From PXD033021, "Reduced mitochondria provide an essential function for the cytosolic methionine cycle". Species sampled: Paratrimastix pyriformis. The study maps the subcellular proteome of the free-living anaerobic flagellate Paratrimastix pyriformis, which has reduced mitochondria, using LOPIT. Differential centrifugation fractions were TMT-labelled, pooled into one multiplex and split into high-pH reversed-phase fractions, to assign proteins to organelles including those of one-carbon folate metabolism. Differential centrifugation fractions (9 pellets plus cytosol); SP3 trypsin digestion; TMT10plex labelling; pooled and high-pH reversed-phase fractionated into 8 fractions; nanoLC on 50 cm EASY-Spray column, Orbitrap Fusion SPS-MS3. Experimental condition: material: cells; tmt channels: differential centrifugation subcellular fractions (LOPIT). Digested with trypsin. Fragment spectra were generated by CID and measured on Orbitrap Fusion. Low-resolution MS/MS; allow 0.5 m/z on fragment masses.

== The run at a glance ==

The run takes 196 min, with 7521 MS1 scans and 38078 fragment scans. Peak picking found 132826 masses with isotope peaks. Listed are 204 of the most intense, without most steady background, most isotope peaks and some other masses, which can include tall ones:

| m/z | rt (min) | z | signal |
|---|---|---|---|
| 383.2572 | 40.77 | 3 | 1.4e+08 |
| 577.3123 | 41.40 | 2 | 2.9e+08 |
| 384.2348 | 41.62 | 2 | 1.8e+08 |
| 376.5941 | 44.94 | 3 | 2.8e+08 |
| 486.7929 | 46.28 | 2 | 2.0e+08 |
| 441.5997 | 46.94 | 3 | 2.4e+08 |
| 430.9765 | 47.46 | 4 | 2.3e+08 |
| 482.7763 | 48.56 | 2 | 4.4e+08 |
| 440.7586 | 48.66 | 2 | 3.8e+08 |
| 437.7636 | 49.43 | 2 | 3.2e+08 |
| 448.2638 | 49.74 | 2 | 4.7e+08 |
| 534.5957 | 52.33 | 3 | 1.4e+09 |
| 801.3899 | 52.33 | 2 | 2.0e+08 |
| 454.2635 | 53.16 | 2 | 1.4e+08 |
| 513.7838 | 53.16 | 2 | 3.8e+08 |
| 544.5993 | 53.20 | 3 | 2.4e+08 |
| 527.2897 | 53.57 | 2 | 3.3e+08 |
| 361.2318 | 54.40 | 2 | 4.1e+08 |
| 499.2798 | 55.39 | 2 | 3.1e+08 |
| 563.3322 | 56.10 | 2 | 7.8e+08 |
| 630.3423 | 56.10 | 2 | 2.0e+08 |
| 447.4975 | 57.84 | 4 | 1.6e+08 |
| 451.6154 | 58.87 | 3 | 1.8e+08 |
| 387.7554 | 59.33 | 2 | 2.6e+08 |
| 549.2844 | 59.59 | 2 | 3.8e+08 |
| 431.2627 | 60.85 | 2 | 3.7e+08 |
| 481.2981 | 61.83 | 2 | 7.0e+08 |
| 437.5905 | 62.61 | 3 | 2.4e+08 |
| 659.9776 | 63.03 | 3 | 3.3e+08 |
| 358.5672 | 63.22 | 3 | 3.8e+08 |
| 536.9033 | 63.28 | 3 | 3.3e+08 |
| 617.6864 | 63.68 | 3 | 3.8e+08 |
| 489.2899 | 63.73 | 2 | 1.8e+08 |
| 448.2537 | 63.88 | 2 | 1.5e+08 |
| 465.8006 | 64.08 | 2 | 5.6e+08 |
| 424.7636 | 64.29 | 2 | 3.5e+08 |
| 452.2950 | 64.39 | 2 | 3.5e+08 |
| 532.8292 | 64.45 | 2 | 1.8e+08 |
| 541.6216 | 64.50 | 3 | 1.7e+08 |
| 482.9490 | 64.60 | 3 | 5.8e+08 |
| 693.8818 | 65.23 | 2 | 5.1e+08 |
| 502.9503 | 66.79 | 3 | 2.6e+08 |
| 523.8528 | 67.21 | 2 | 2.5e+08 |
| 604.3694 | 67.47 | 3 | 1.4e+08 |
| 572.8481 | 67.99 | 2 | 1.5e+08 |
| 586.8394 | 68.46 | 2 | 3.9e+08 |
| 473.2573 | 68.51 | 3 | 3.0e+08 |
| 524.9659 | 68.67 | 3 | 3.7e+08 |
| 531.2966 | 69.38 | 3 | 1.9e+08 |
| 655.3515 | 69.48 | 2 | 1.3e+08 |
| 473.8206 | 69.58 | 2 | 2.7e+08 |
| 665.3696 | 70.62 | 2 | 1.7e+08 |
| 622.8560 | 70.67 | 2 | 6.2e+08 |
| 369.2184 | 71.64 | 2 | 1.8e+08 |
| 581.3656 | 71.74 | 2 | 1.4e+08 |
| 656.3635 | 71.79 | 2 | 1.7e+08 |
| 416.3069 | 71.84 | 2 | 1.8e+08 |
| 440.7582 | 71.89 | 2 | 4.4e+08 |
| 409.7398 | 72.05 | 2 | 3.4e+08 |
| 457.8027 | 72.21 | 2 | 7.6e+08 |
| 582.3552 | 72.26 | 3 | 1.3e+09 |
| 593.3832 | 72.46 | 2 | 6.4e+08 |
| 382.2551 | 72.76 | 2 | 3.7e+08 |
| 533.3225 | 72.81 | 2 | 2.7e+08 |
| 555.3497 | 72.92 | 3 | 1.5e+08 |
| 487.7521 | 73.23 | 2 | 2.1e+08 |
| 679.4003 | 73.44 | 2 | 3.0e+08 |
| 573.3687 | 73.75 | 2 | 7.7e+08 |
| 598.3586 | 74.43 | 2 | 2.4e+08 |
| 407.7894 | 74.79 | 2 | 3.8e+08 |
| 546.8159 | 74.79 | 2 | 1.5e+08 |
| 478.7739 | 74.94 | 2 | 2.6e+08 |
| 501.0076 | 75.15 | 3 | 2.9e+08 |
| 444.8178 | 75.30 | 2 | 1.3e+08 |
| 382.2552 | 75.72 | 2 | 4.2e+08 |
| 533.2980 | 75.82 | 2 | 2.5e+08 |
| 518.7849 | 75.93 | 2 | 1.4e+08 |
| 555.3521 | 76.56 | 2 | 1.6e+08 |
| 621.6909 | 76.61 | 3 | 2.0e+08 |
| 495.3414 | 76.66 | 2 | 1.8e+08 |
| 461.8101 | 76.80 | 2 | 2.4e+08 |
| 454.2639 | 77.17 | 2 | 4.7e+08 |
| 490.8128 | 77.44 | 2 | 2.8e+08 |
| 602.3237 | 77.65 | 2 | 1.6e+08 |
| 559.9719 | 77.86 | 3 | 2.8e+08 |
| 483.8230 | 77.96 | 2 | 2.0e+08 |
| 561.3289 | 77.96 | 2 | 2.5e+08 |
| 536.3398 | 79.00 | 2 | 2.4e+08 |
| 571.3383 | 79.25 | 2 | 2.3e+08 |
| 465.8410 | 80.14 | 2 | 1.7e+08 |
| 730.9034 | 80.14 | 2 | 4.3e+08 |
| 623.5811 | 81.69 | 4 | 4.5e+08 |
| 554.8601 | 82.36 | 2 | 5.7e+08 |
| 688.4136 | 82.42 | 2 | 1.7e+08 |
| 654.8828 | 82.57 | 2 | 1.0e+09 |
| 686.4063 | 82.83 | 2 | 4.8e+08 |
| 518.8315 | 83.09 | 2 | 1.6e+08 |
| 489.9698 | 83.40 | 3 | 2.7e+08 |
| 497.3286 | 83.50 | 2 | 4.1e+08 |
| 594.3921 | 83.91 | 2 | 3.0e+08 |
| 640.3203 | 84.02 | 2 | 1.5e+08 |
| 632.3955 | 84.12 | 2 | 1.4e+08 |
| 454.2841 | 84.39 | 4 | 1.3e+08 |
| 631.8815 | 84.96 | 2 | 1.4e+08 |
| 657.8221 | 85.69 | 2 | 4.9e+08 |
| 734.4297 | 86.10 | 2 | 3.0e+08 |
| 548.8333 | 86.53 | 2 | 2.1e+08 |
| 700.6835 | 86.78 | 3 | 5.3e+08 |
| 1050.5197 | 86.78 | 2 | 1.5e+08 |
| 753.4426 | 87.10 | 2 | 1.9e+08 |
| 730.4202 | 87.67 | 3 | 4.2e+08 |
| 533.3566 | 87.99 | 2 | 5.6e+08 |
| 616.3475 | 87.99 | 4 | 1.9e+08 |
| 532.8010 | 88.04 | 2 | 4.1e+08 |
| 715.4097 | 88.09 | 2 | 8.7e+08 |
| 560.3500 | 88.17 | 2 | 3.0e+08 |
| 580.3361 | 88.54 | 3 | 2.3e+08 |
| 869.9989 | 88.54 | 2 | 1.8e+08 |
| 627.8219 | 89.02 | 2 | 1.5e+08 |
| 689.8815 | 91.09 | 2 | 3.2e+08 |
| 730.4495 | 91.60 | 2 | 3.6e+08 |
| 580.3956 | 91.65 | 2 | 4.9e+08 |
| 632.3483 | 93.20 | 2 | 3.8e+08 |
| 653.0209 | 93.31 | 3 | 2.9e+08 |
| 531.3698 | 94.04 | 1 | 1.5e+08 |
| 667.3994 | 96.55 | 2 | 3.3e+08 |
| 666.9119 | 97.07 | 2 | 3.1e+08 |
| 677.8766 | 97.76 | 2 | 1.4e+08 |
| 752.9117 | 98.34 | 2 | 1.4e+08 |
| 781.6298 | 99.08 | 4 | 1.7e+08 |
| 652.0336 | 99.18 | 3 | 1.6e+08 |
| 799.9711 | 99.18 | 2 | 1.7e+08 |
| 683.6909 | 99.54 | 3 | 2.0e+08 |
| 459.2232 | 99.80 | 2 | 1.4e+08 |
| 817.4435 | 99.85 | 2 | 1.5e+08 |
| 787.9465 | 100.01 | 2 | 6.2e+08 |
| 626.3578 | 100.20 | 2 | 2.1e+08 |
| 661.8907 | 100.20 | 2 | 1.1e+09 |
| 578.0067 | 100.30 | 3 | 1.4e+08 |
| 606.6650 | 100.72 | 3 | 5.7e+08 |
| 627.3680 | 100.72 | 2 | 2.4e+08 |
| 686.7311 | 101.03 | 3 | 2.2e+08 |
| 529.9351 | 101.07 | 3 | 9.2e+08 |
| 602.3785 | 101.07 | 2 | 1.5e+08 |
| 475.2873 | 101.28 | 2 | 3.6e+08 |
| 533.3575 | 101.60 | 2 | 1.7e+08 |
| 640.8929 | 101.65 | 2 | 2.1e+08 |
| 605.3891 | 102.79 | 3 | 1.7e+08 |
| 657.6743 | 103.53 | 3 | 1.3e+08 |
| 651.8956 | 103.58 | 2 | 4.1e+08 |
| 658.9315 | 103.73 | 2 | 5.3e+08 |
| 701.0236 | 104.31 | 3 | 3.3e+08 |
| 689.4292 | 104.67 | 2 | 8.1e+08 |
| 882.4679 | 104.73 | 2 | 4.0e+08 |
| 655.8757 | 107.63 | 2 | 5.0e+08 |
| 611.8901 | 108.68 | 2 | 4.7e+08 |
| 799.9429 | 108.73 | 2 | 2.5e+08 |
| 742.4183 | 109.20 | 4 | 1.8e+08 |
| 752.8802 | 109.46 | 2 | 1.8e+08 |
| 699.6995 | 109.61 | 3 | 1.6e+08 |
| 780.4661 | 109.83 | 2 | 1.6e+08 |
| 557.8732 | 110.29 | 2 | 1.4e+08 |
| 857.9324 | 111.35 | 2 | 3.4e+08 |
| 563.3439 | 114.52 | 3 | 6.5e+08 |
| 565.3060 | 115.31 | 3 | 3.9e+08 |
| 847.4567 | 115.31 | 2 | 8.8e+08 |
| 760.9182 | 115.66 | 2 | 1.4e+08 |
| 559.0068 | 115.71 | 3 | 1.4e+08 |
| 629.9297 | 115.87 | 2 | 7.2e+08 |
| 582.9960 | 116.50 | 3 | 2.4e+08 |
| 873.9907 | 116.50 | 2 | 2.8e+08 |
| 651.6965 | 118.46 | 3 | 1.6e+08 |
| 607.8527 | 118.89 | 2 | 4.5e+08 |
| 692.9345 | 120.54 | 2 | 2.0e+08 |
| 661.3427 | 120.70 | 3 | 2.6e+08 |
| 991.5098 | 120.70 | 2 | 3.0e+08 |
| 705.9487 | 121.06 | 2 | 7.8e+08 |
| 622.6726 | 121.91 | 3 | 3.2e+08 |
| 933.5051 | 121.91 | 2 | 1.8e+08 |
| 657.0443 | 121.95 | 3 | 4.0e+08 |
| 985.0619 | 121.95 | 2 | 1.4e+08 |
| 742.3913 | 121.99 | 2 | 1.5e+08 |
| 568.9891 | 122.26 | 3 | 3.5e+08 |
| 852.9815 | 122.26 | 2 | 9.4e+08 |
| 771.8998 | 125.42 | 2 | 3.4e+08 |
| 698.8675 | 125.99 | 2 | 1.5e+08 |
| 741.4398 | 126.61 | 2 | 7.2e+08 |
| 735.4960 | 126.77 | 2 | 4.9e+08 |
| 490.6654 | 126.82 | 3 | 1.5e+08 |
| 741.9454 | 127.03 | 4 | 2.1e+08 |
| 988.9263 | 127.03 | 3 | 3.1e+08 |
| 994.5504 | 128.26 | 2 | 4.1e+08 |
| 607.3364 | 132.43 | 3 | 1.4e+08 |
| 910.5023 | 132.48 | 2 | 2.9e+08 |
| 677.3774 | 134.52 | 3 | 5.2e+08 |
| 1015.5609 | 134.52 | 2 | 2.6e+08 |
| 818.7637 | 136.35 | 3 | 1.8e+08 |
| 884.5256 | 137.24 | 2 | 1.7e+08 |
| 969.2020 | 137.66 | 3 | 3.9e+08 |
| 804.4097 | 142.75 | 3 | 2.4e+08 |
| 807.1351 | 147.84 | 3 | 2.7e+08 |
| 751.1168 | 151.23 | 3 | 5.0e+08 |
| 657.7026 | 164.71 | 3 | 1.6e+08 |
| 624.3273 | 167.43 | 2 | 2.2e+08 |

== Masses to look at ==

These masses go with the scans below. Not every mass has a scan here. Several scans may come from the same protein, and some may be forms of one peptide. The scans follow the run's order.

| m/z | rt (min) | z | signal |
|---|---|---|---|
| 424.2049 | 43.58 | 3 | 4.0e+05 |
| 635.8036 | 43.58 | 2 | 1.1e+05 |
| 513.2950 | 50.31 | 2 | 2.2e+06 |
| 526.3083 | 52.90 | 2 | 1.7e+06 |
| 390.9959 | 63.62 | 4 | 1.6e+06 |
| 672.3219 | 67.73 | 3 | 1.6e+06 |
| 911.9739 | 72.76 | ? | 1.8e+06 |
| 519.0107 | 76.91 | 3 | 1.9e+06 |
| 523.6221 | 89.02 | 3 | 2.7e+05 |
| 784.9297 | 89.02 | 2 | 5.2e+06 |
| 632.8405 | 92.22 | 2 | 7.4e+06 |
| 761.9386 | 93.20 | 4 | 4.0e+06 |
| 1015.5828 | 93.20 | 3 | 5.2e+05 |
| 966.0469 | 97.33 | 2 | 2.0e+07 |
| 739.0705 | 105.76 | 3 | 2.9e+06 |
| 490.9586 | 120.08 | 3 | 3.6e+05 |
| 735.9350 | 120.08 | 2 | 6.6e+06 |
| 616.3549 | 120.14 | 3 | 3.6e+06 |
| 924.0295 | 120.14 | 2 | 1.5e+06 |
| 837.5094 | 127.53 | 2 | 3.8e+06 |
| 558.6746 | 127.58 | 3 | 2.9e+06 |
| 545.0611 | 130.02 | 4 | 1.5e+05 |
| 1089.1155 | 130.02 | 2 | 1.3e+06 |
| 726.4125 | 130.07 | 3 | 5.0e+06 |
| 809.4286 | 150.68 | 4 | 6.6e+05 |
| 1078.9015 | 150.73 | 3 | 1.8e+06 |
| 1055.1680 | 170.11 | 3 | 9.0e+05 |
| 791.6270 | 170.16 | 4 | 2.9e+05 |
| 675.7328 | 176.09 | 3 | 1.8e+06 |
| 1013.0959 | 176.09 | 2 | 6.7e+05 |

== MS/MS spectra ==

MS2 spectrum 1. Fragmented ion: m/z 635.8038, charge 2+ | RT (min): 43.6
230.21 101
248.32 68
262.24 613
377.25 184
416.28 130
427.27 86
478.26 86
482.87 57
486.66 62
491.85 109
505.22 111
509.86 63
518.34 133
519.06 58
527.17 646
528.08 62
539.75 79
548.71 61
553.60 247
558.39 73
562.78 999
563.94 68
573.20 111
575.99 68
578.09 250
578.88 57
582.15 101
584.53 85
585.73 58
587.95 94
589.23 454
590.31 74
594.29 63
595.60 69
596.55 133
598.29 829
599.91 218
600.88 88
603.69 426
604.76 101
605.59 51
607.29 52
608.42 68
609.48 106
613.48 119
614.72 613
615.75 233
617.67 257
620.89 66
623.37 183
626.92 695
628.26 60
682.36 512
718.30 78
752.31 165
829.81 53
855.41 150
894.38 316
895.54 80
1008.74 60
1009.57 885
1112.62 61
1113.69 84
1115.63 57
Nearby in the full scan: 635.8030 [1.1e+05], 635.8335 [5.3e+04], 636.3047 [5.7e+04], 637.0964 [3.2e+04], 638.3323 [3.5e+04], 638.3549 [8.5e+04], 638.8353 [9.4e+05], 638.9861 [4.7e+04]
Peptide: [+229.1629]-WHEPDDSR (prob. 99%)
Annotation:
262.24  y2 +SR
377.25  y3 +D
589.23  y5 +PD
718.30  y6 +E
855.41  y7 +H
416.28  b1 +[+229.1629]-W
682.36  b3 +HE
894.38  b5 +PD
1009.57  b6 +D
626.92  precursor-H2O++
590.31  y5 M+1
895.54  b5 M+1

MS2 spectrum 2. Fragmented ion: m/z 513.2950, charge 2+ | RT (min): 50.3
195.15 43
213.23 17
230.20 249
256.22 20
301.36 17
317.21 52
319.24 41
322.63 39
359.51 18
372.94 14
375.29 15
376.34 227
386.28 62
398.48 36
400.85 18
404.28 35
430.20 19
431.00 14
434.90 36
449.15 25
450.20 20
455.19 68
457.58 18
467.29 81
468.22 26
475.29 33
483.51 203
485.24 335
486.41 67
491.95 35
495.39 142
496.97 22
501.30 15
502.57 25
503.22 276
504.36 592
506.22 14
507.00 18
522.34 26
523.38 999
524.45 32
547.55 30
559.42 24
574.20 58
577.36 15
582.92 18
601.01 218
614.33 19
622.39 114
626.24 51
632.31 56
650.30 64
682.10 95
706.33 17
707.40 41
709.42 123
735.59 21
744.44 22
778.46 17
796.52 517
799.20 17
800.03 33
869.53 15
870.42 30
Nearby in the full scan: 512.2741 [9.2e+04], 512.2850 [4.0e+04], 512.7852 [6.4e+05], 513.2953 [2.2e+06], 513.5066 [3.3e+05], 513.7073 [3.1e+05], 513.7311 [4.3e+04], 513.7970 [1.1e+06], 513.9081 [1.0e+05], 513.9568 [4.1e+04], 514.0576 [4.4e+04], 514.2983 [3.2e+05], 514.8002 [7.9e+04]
Peptide: TQSSVFK[+229.1629] (prob. 98%)
Annotation:
376.34  y1 +K[+229.1629]
523.38  y2 +F
622.39  y3 +V
709.42  y4 +S
796.52  y5 +S
230.20  b2 +TQ
317.21  b3 +S
404.28  b4 +S
503.22  b5 +V
650.30  b6 +F
386.28  b4-H2O
485.24  b5-H2O
632.31  b6-H2O
475.29  a5
504.36  precursor-H2O++
486.41  b5-H2O M+1
524.45  y2 M+1

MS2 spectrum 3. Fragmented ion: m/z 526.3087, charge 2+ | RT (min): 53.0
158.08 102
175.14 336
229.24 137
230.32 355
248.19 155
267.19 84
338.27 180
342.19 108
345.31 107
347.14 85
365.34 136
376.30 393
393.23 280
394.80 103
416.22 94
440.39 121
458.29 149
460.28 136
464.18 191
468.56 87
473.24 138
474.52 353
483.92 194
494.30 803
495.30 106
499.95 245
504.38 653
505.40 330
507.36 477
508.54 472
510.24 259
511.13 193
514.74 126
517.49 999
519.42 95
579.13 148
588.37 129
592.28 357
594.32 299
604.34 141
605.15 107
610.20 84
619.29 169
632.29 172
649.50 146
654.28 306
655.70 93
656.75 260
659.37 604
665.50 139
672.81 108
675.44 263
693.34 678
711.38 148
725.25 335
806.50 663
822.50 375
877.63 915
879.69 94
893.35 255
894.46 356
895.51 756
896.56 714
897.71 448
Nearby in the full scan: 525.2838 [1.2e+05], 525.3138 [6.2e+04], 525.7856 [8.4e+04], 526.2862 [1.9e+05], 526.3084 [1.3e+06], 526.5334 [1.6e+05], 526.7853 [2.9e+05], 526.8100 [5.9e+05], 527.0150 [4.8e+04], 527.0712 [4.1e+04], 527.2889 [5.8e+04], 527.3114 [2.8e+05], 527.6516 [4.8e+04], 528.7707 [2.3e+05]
Peptide: [+229.1629]-YAQTLAR (prob. 90%)
Annotation:
175.14  y1 +R
460.28  y4 +TLA
588.37  y5 +Q
659.37  y6 +A
393.23  b1 +[+229.1629]-Y
464.18  b2 +A
592.28  b3 +Q
693.34  b4 +T
806.50  b5 +L
877.63  b6 +A
158.08  y1-NH3
342.19  y3-NH3
675.44  b4-H2O
517.49  precursor-H2O++

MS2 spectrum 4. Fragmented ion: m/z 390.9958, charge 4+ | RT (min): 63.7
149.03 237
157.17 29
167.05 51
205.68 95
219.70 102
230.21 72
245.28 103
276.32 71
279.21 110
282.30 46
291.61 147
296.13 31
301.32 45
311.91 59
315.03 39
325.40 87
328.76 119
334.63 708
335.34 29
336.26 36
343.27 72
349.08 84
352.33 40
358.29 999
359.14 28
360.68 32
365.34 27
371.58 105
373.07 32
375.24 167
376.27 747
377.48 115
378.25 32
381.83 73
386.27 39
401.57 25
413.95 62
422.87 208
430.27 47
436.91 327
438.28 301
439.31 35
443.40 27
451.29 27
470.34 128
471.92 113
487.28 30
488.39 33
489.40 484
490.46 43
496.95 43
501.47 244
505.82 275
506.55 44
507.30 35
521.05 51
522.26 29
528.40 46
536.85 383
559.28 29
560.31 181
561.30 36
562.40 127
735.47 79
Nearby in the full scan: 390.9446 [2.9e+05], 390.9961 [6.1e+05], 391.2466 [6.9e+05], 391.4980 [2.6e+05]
Peptide: [+229.1629]-AHLALHEALK[+229.1629] (prob. 99%)
Annotation:
376.27  y1 +K[+229.1629]
489.40  y2 +L
245.28  y2++
560.31  y3 +A
413.95  y5++ +HE
470.34  y6++ +L
505.82  y7++ +A
562.40  y8++ +L
375.24  y8+++
301.32  b1 +[+229.1629]-A
438.28  b2 +H
219.70  b2++
735.47  b5 +LAL
436.91  b6++ +H
291.61  b6+++
501.47  b7++ +E
334.63  b7+++
536.85  b8++ +A
358.29  y1-H2O or b8+++
439.31  b2 M+1
490.46  y2 M+1
561.30  y3 M+1

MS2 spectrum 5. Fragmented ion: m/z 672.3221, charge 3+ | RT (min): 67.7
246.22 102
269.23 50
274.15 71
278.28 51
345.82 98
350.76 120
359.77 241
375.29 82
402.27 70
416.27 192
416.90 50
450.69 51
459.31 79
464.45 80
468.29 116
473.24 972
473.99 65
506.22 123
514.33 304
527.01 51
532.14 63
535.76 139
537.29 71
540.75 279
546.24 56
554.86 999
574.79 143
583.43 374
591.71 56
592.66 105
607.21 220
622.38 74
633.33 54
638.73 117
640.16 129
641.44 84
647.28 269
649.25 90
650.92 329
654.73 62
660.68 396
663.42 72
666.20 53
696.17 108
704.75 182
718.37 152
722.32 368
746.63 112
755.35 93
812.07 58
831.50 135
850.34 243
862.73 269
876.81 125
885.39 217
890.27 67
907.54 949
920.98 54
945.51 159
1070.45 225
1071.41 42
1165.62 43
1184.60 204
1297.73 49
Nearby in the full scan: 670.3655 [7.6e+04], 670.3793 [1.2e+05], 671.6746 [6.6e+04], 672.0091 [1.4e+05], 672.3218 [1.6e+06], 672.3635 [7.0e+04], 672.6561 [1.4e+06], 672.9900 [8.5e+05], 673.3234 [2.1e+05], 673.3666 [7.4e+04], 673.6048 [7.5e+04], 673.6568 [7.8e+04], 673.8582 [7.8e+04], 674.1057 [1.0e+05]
Peptide: [+229.1629]-THSYLNYGQDTMEAR (prob. 99%)
Annotation:
246.22  y2 +AR
375.29  y3 +E
506.22  y4 +M
607.21  y5 +T
722.32  y6 +D
850.34  y7 +Q
907.54  y8 +G
1070.45  y9 +Y
535.76  y9++
1184.60  y10 +N
592.66  y10++
1297.73  y11 +L
649.25  y11++
468.29  b2 +[+229.1629]-TH
278.28  b3++ +S
718.37  b4 +Y
359.77  b4++
831.50  b5 +L
416.27  b5++
945.51  b6 +N
473.24  b6++
554.86  b7++ +Y
1165.62  b8 +G
583.43  b8++
647.28  b9++ +Q
704.75  b10++ +D
755.35  b11++ +T
885.39  b13++ +ME
920.98  b14++ +A
537.29  b3-H2O
812.07  b12-H2O++
574.79  b8-NH3++ or b8-H2O++
1071.41  y9 M+1

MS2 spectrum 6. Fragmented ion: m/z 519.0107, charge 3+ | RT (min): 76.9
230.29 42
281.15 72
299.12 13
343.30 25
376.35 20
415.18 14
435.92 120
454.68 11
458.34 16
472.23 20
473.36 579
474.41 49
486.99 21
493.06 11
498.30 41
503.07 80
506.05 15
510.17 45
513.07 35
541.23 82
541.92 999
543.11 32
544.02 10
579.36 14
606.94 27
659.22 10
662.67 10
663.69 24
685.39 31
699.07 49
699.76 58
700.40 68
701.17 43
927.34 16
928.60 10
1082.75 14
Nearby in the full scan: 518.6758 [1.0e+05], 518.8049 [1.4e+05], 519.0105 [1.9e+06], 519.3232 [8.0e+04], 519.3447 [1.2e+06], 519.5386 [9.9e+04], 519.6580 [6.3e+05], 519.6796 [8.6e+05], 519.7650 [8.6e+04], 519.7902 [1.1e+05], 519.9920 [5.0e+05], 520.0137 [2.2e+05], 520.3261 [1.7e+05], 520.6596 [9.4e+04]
Peptide: [+229.1629]-LGLK[+229.1629]PDPK[+229.1629] (prob. 80%)
Annotation:
376.35  y1 +K[+229.1629]
473.36  y2 +P
685.39  y4 +PD
606.94  y7++ +GLK[+229.1629]
435.92  b4++
1082.75  b6 +PD
541.92  b6++
474.41  y2 M+1

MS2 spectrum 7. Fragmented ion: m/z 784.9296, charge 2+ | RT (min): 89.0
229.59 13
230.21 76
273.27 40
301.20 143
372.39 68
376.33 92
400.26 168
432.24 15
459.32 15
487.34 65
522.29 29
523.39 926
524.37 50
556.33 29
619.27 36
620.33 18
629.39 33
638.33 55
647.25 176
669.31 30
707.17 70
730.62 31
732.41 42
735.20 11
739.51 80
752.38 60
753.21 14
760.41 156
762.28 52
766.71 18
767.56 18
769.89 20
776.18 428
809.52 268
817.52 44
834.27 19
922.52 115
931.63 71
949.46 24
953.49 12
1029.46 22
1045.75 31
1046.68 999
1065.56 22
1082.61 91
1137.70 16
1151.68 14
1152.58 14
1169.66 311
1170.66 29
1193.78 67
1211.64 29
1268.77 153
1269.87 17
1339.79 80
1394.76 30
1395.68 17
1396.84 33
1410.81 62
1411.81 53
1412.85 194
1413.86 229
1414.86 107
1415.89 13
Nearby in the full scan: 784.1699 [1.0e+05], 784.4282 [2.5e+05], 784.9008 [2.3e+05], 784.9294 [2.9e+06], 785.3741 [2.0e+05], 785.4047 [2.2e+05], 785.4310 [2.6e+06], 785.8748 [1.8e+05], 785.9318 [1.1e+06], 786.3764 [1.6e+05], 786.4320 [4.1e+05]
Peptide: [+229.1629]-AVSC[+57.0215]IGNDFK[+229.1629] (prob. 99%)
Annotation:
376.33  y1 +K[+229.1629]
523.39  y2 +F
638.33  y3 +D
752.38  y4 +N
809.52  y5 +G
922.52  y6 +I
1082.61  y7 +C[+57.0215]
1169.66  y8 +S
1268.77  y9 +V
301.20  b1 +[+229.1629]-A
400.26  b2 +V
487.34  b3 +S
647.25  b4 +C[+57.0215]
760.41  b5 +I
817.52  b6 +G
931.63  b7 +N
1046.68  b8 +D
1193.78  b9 +F
1065.56  y7-NH3
629.39  b4-H2O
1029.46  b8-NH3
273.27  a1
372.39  a2
619.27  a4
732.41  a5
776.18  precursor-H2O++
524.37  y2 M+1
753.21  y4 M+1
1170.66  y8 M+1
1269.87  y9 M+1

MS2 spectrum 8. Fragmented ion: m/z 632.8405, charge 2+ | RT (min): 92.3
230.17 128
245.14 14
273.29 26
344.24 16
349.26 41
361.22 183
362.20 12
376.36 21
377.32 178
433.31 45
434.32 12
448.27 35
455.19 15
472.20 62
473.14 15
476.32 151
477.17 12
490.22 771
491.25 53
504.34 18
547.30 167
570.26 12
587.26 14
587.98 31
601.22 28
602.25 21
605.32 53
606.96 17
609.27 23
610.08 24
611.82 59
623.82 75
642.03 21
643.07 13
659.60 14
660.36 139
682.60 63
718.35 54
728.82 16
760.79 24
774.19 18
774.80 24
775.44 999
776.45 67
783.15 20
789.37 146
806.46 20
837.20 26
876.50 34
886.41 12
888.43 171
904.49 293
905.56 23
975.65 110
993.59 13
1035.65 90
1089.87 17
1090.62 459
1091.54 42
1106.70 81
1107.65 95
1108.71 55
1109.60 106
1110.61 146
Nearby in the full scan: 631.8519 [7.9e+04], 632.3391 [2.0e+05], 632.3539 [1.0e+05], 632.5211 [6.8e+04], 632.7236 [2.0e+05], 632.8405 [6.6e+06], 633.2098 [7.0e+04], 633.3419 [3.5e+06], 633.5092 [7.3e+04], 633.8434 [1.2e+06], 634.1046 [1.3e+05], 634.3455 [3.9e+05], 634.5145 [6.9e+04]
Peptide: [+229.1629]-FVALDEADR (prob. 99%)
Annotation:
361.22  y3 +ADR
490.22  y4 +E
605.32  y5 +D
718.35  y6 +L
789.37  y7 +A
888.43  y8 +V
377.32  b1 +[+229.1629]-F
476.32  b2 +V
547.30  b3 +A
660.36  b4 +L
775.44  b5 +D
904.49  b6 +E
975.65  b7 +A
1090.62  b8 +D
472.20  y4-H2O
349.26  a1
448.27  a2
876.50  a6
623.82  precursor-H2O++
362.20  y3 M+1
477.17  b2 M+1
491.25  y4 M+1
776.45  b5 M+1
905.56  b6 M+1
1091.54  b8 M+1

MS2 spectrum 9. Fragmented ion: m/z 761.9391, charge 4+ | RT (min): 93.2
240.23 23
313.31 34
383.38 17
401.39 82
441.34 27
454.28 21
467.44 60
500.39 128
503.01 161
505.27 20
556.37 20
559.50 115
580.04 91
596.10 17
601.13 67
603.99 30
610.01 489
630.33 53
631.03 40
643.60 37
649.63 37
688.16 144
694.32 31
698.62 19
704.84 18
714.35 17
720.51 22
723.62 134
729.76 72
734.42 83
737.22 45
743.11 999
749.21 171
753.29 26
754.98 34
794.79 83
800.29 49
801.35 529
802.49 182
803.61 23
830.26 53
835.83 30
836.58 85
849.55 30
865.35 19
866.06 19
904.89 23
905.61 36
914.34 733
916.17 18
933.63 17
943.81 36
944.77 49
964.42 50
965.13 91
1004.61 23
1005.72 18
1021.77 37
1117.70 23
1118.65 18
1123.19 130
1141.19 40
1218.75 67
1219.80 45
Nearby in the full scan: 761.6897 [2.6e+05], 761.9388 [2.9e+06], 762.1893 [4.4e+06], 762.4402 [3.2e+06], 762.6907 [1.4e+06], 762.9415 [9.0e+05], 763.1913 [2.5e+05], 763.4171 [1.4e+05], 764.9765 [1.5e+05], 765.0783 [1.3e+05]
Peptide: [+229.1629]-AAQPPAPAALTPAAAAADTK[+229.1629]PQAEK[+229.1629] (prob. 99%)
Annotation:
801.35  y5
401.39  y5++
580.04  y6++ +K[+229.1629]
688.16  y8++ +DT
723.62  y9++ +A
794.79  y11++ +AA
830.26  y12++ +A
914.34  y14++ +PA
500.39  b3 +[+229.1629]-AAQ
1004.61  b9
503.01  b9++
1117.70  b10 +L
1218.75  b11 +T
720.51  b14-H2O++
559.50  b10++ or y3-NH3
610.01  y14+++ or b11++
802.49  y5 M+1
1005.72  b9 M+1
1118.65  b10 M+1
1219.80  b11 M+1

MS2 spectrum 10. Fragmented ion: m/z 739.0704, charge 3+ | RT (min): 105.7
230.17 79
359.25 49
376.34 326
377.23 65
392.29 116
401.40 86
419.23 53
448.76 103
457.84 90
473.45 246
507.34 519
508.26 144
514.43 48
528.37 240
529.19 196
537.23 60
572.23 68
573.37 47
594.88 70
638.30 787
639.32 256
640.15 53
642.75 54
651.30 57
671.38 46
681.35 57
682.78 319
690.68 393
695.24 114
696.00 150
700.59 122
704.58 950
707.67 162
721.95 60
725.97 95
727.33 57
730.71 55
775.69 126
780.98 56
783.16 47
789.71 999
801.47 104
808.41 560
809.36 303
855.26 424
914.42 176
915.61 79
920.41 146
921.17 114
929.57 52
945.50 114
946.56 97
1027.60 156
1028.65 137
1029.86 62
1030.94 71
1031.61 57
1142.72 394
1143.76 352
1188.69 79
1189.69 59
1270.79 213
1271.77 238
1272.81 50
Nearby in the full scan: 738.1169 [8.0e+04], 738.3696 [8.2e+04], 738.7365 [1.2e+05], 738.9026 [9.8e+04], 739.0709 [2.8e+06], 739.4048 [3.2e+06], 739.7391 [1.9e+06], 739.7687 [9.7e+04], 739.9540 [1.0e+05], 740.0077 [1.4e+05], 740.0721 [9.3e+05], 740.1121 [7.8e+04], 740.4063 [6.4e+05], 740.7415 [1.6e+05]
Peptide: [+229.1629]-EGGVQTLIDQHAVMMK[+229.1629] (prob. 99%)
Annotation:
376.34  y1 +K[+229.1629]
507.34  y2 +M
638.30  y3 +M
808.41  y5 +AV
945.50  y6 +H
537.23  y7++ +Q
1188.69  y8 +D
651.30  y9++ +I
707.67  y10++ +L
700.59  b5
801.47  b6 +T
401.40  b6++
914.42  b7 +L
457.84  b7++
1027.60  b8 +I
514.43  b8++
1142.72  b9 +D
1270.79  b10 +Q
704.58  b11++ +H
789.71  b13++ +AV
855.26  b14++ +M
473.45  y6++ or b3
377.23  y1 M+1
508.26  y2 M+1
639.32  y3 M+1
809.36  y5 M+1
915.61  b7 M+1
1143.76  b9 M+1
1189.69  y8 M+1

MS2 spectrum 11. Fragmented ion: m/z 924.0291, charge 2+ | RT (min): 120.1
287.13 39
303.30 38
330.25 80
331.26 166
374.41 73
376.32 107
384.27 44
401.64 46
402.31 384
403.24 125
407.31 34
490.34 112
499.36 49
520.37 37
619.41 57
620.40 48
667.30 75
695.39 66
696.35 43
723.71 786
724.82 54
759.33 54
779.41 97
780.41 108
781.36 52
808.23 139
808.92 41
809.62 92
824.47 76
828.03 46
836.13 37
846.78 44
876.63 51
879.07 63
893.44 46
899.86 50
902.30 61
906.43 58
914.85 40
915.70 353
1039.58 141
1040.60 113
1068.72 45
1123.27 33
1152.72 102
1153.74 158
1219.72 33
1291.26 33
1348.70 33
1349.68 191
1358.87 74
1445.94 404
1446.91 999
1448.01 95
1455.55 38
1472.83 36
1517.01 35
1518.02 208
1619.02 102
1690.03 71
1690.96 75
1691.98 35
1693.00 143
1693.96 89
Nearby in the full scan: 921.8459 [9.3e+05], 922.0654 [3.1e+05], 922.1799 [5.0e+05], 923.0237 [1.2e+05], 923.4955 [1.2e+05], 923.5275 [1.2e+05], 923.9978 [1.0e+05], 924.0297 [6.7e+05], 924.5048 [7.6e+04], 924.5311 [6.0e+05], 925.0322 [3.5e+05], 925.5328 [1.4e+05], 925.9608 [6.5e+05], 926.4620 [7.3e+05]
Peptide: [+229.1629]-TAPPVLIFC[+57.0215]ENK[+229.1629] (prob. 99%)
Annotation:
376.32  y1 +K[+229.1629]
490.34  y2 +N
619.41  y3 +E
779.41  y4 +C[+57.0215]
1039.58  y6 +IF
520.37  y6++
1152.72  y7 +L
1348.70  y9 +PV
1445.94  y10 +P
723.71  y10++
1517.01  y11 +A
331.26  b1 +[+229.1629]-T
402.31  b2 +A
499.36  b3 +P
695.39  b5 +PV
1068.72  b8 +LIF
384.27  b2-H2O
303.30  a1
374.41  a2
403.24  b2 M+1
1040.60  y6 M+1

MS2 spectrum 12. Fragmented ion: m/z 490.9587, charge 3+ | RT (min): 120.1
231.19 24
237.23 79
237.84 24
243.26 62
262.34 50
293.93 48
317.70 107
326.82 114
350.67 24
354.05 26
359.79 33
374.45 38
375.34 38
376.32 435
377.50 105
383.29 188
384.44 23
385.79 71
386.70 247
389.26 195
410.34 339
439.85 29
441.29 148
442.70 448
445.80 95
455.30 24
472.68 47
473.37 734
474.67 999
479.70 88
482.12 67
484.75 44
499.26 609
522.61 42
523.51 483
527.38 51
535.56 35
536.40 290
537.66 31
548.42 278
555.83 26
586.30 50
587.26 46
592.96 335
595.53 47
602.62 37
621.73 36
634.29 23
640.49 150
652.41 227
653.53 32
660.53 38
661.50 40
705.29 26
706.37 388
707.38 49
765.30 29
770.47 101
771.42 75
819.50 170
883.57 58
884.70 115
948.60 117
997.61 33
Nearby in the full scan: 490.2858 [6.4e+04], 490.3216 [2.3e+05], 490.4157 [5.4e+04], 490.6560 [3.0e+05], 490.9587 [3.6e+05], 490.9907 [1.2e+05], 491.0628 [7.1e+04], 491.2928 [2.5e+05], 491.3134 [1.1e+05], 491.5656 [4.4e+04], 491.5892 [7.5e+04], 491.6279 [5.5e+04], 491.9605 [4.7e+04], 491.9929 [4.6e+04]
Peptide: [+229.1629]-EYAILEFK[+229.1629] (prob. 99%)
Annotation:
376.32  y1 +K[+229.1629]
523.51  y2 +F
652.41  y3 +E
326.82  y3++
383.29  y4++ +L
439.85  y5++ +I
706.37  b4
819.50  b5 +L
410.34  b5++
948.60  b6 +E
474.67  b6++
548.42  b7++ +F
377.50  y1 M+1
653.53  y3 M+1
707.38  b4 M+1

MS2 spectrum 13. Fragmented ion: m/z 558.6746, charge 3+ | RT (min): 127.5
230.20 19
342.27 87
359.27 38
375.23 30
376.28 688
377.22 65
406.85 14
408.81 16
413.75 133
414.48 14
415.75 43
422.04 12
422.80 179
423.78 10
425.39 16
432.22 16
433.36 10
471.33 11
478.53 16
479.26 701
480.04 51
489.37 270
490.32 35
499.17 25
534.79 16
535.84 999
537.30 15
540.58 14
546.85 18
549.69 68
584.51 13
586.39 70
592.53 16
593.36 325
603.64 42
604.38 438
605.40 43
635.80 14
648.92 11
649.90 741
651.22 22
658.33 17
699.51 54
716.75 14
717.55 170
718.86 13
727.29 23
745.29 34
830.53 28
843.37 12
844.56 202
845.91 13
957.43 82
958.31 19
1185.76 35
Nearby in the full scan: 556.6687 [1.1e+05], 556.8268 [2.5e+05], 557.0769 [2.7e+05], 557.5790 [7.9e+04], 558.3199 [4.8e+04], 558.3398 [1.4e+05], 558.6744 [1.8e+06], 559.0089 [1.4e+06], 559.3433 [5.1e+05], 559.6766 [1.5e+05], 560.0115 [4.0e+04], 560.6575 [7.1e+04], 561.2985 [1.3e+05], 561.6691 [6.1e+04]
Peptide: [+229.1629]-TTPESVLLDLK[+229.1629] (prob. 99%)
Annotation:
376.28  y1 +K[+229.1629]
489.37  y2 +L
604.38  y3 +D
717.55  y4 +L
830.53  y5 +L
415.75  y5++
745.29  b5
844.56  b6 +V
422.80  b6++
957.43  b7 +L
479.26  b7++
535.84  b8++ +L
1185.76  b9 +D
593.36  b9++
649.90  b10++ +L
586.39  y3-H2O
699.51  y4-H2O
727.29  b5-H2O
413.75  b6-H2O++
377.22  y1 M+1
490.32  y2 M+1
605.40  y3 M+1
958.31  b7 M+1

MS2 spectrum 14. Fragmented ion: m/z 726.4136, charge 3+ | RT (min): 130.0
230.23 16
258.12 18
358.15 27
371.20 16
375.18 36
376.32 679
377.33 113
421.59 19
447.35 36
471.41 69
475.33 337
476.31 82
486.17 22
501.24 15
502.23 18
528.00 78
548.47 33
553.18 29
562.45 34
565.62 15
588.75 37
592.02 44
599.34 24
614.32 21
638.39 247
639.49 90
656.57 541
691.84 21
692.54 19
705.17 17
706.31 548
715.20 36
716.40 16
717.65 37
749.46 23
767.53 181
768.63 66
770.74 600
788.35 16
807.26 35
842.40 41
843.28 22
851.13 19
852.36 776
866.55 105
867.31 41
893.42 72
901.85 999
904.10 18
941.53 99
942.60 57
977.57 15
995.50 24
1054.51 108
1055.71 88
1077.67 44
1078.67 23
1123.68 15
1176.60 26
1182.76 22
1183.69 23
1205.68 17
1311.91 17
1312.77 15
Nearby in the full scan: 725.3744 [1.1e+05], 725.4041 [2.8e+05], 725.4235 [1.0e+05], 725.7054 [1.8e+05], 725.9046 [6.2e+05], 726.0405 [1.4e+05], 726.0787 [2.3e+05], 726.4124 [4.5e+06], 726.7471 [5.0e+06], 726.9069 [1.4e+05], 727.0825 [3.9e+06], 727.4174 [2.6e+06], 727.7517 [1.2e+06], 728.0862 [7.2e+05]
Peptide: [+229.1629]-AGAANLDVIQEVEYVK[+229.1629] (prob. 99%)
Annotation:
376.32  y1 +K[+229.1629]
475.33  y2 +V
638.39  y3 +Y
767.53  y4 +E
866.55  y5 +V
995.50  y6 +E
562.45  y7++ +Q
358.15  b2 +[+229.1629]-AG
614.32  b5 +AAN
842.40  b7 +LD
941.53  b8 +V
471.41  b8++
1054.51  b9 +I
528.00  b9++
1182.76  b10 +Q
592.02  b10++
656.57  b11++ +E
706.31  b12++ +V
770.74  b13++ +E
852.36  b14++ +Y
901.85  b15++ +V
749.46  y4-H2O
377.33  y1 M+1
476.31  y2 M+1
639.49  y3 M+1
768.63  y4 M+1
843.28  b7 M+1
942.60  b8 M+1
1055.71  b9 M+1

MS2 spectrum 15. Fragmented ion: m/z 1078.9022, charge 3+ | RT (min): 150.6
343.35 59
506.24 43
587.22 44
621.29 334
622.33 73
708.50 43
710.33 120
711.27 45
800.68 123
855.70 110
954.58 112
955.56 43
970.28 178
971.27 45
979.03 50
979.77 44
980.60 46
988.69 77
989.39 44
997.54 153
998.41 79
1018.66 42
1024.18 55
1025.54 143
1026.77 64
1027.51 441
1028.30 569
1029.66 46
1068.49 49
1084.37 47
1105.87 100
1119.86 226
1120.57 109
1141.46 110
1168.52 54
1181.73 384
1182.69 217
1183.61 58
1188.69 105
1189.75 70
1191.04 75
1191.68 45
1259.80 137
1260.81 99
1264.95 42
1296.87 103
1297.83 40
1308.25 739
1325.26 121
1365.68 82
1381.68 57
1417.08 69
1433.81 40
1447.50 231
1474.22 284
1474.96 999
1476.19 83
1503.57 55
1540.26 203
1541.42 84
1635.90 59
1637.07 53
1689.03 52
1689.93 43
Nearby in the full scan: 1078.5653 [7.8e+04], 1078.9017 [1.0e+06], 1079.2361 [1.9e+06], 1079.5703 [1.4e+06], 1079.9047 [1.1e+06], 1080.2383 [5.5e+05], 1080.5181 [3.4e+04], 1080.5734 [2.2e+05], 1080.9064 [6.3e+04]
Peptide: [+229.1629]-LYDSFVAYAPSRPLEDLAPPSELADLR (prob. 99%)
Annotation:
997.54  y9
1068.49  y10 +A
1181.73  y11 +L
1296.87  y12 +D
1635.90  y15 +PLE
988.69  y18++ +PSR
1024.18  y19++ +A
1105.87  y20++ +Y
1141.46  y21++ +A
1191.04  y22++ +V
1365.68  y25++ +DSF
343.35  b1 +[+229.1629]-L
506.24  b2 +Y
621.29  b3 +D
708.50  b4 +S
855.70  b5 +F
954.58  b6 +V
1025.54  b7 +A
1188.69  b8 +Y
1259.80  b9 +A
800.68  b12++ +PSR
970.28  b15++ +PLE
1027.51  b16++ +D
1084.37  b17++ +L
1119.86  b18++ +A
1168.52  b19++ +P
1417.08  b24++
1474.22  b25++ +D
980.60  y9-NH3
1018.66  b16-H2O++
622.33  b3 M+1
955.56  b6 M+1
998.41  y9 M+1
1182.69  y11 M+1
1189.75  b8 M+1
1260.81  b9 M+1
1297.83  y12 M+1
1637.07  y15 M+1

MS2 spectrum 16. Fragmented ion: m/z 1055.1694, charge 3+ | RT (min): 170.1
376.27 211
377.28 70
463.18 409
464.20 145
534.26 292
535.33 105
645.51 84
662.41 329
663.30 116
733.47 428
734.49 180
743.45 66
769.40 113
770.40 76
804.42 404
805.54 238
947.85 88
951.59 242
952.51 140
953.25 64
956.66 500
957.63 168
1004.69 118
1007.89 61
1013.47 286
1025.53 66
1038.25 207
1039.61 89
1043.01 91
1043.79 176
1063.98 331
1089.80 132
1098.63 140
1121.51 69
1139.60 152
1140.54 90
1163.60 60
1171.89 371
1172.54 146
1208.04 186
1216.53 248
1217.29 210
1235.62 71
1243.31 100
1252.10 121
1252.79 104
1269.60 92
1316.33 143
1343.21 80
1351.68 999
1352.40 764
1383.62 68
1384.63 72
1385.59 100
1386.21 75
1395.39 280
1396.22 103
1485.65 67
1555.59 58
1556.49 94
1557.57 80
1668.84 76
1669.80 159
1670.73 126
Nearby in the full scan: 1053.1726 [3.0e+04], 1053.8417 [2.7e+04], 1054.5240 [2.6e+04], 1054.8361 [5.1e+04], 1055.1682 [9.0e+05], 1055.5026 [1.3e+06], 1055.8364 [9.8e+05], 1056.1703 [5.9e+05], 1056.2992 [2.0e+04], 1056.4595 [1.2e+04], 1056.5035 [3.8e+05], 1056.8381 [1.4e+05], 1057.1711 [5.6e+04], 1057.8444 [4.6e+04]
Peptide: [+229.1629]-DSQMDTDDMDTALNELTSFAAQASK[+229.1629] (prob. 99%)
Annotation:
376.27  y1 +K[+229.1629]
463.18  y2 +S
534.26  y3 +A
662.41  y4 +Q
733.47  y5 +A
804.42  y6 +A
951.59  y7 +F
1139.60  y9 +TS
1252.79  y10 +L
1383.62  b10
1555.59  b12 +TA
1668.84  b13 +L
956.66  b15++ +NE
1216.53  b20++
1121.51  y9-H2O
1235.62  y10-NH3
769.40  b12-H2O++
1385.59  b24-H2O++
377.28  y1 M+1
464.20  y2 M+1
535.33  y3 M+1
663.30  y4 M+1
734.49  y5 M+1
805.54  y6 M+1
952.51  y7 M+1
1140.54  y9 M+1
1384.63  b10 M+1

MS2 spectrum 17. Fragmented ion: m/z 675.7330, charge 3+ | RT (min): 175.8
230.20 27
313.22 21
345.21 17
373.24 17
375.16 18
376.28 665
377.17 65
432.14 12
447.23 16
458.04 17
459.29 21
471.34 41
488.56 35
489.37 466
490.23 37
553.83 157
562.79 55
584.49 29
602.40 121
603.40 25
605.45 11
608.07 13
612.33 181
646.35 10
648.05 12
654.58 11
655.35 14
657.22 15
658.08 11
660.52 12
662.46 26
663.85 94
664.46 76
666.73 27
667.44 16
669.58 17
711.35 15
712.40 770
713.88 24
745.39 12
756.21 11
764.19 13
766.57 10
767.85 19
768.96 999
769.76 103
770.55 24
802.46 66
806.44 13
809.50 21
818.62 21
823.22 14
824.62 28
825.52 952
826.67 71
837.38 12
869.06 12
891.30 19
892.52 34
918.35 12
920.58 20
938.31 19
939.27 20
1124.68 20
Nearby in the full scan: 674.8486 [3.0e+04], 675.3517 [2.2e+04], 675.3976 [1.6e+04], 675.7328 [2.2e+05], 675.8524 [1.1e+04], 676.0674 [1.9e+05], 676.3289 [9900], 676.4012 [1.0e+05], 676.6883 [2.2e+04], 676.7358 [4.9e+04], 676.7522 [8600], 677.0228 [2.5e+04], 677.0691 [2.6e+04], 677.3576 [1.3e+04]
Peptide: [+229.1629]-YPLYATWVEALLK[+229.1629] (prob. 99%)
Annotation:
376.28  y1 +K[+229.1629]
489.37  y2 +L
602.40  y3 +L
802.46  y5 +EA
1124.68  b7
562.79  b7++
612.33  b8++ +V
825.52  b12++
471.34  y2-H2O
584.49  y3-H2O
920.58  b6-H2O
553.83  b7-H2O++
809.50  a5
712.40  b10++ or y10++
377.17  y1 M+1

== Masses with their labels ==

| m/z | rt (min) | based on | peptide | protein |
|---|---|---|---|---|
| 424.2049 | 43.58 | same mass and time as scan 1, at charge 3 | [+229.1629]-WHEPDDSR | Ectonucleoside triphosphate diphosphohydrolase 3 (A0ABQ8U6D5) |
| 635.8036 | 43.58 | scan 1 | [+229.1629]-WHEPDDSR | Ectonucleoside triphosphate diphosphohydrolase 3 (A0ABQ8U6D5) |
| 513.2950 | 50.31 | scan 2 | TQSSVFK[+229.1629] | Ectonucleoside triphosphate diphosphohydrolase 3 (A0ABQ8U6D5) |
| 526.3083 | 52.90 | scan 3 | [+229.1629]-YAQTLAR | Tetratricopeptide repeat protein 27 (A0ABQ8UQM0) |
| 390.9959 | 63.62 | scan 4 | [+229.1629]-AHLALHEALK[+229.1629] | Tetratricopeptide repeat protein 27 (A0ABQ8UQM0) |
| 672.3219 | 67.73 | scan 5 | [+229.1629]-THSYLNYGQDTMEAR | Ectonucleoside triphosphate diphosphohydrolase 3 (A0ABQ8U6D5) |
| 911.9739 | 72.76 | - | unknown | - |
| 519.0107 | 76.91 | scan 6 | [+229.1629]-LGLK[+229.1629]PDPK[+229.1629] (uncertain) | Tetratricopeptide repeat protein 27 (A0ABQ8UQM0), if the peptide is right |
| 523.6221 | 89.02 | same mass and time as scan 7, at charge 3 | [+229.1629]-AVSC[+57.0215]IGNDFK[+229.1629] | Pre-mRNA-processing factor 39 (A0ABQ8UTB1) |
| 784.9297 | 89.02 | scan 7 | [+229.1629]-AVSC[+57.0215]IGNDFK[+229.1629] | Pre-mRNA-processing factor 39 (A0ABQ8UTB1) |
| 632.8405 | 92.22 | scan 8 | [+229.1629]-FVALDEADR | RNA helicase (A0ABQ8UW72) |
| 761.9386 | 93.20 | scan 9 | [+229.1629]-AAQPPAPAALTPAAAAADTK[+229.1629]PQAEK[+229.1629] | Pre-mRNA-processing factor 39 (A0ABQ8UTB1) |
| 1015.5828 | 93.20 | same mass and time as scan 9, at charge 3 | [+229.1629]-AAQPPAPAALTPAAAAADTK[+229.1629]PQAEK[+229.1629] | Pre-mRNA-processing factor 39 (A0ABQ8UTB1) |
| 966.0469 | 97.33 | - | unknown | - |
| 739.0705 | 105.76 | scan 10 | [+229.1629]-EGGVQTLIDQHAVMMK[+229.1629] | RNA helicase (A0ABQ8UW72) |
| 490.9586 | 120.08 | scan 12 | [+229.1629]-EYAILEFK[+229.1629] | RNA helicase (A0ABQ8UW72) |
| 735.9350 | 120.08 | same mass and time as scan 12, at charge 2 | [+229.1629]-EYAILEFK[+229.1629] | RNA helicase (A0ABQ8UW72) |
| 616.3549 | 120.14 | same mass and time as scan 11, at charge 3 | [+229.1629]-TAPPVLIFC[+57.0215]ENK[+229.1629] | RNA helicase (A0ABQ8UW72) |
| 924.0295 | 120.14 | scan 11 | [+229.1629]-TAPPVLIFC[+57.0215]ENK[+229.1629] | RNA helicase (A0ABQ8UW72) |
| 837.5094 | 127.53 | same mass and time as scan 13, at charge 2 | [+229.1629]-TTPESVLLDLK[+229.1629] | RNA helicase (A0ABQ8UW72) |
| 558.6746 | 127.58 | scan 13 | [+229.1629]-TTPESVLLDLK[+229.1629] | RNA helicase (A0ABQ8UW72) |
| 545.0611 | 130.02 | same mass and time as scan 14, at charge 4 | [+229.1629]-AGAANLDVIQEVEYVK[+229.1629] | RNA helicase (A0ABQ8UW72) |
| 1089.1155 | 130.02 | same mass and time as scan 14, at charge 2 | [+229.1629]-AGAANLDVIQEVEYVK[+229.1629] | RNA helicase (A0ABQ8UW72) |
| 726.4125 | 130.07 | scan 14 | [+229.1629]-AGAANLDVIQEVEYVK[+229.1629] | RNA helicase (A0ABQ8UW72) |
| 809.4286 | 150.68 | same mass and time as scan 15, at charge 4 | [+229.1629]-LYDSFVAYAPSRPLEDLAPPSELADLR | Pre-mRNA-processing factor 39 (A0ABQ8UTB1) |
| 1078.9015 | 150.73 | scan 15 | [+229.1629]-LYDSFVAYAPSRPLEDLAPPSELADLR | Pre-mRNA-processing factor 39 (A0ABQ8UTB1) |
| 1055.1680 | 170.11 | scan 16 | [+229.1629]-DSQMDTDDMDTALNELTSFAAQASK[+229.1629] | Pre-mRNA-processing factor 39 (A0ABQ8UTB1) |
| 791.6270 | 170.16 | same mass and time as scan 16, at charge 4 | [+229.1629]-DSQMDTDDMDTALNELTSFAAQASK[+229.1629] | Pre-mRNA-processing factor 39 (A0ABQ8UTB1) |
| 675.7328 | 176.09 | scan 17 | [+229.1629]-YPLYATWVEALLK[+229.1629] | Ectonucleoside triphosphate diphosphohydrolase 3 (A0ABQ8U6D5) |
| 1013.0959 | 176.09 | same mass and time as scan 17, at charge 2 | [+229.1629]-YPLYATWVEALLK[+229.1629] | Ectonucleoside triphosphate diphosphohydrolase 3 (A0ABQ8U6D5) |

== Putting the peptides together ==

- Scans 1, 2, 5 and 17: 4 peptides of Ectonucleoside triphosphate diphosphohydrolase 3 (PAPYR_10223, A0ABQ8U6D5). These scans cover residues 33-39, 211-225, 368-380 and 478-485 of its 716 residues.
- Scans 3 and 4: 2 peptides of Tetratricopeptide repeat protein 27 (PAPYR_2013, A0ABQ8UQM0). These scans cover residues 620-629 and 794-800 of its 876 residues. Scan 6 may belong here too.
- Scans 7, 9, 15 and 16: 4 peptides of Pre-mRNA-processing factor 39 (PAPYR_996, A0ABQ8UTB1). These scans cover residues 5-29, 208-217, 256-282 and 285-309 of its 331 residues.
- Scans 8, 10, 11, 12, 13 and 14: 6 peptides of RNA helicase (PAPYR_702, A0ABQ8UW72). These scans cover residues 71-86, 343-351, 404-419, 434-445, 475-482 and 542-552 of its 614 residues.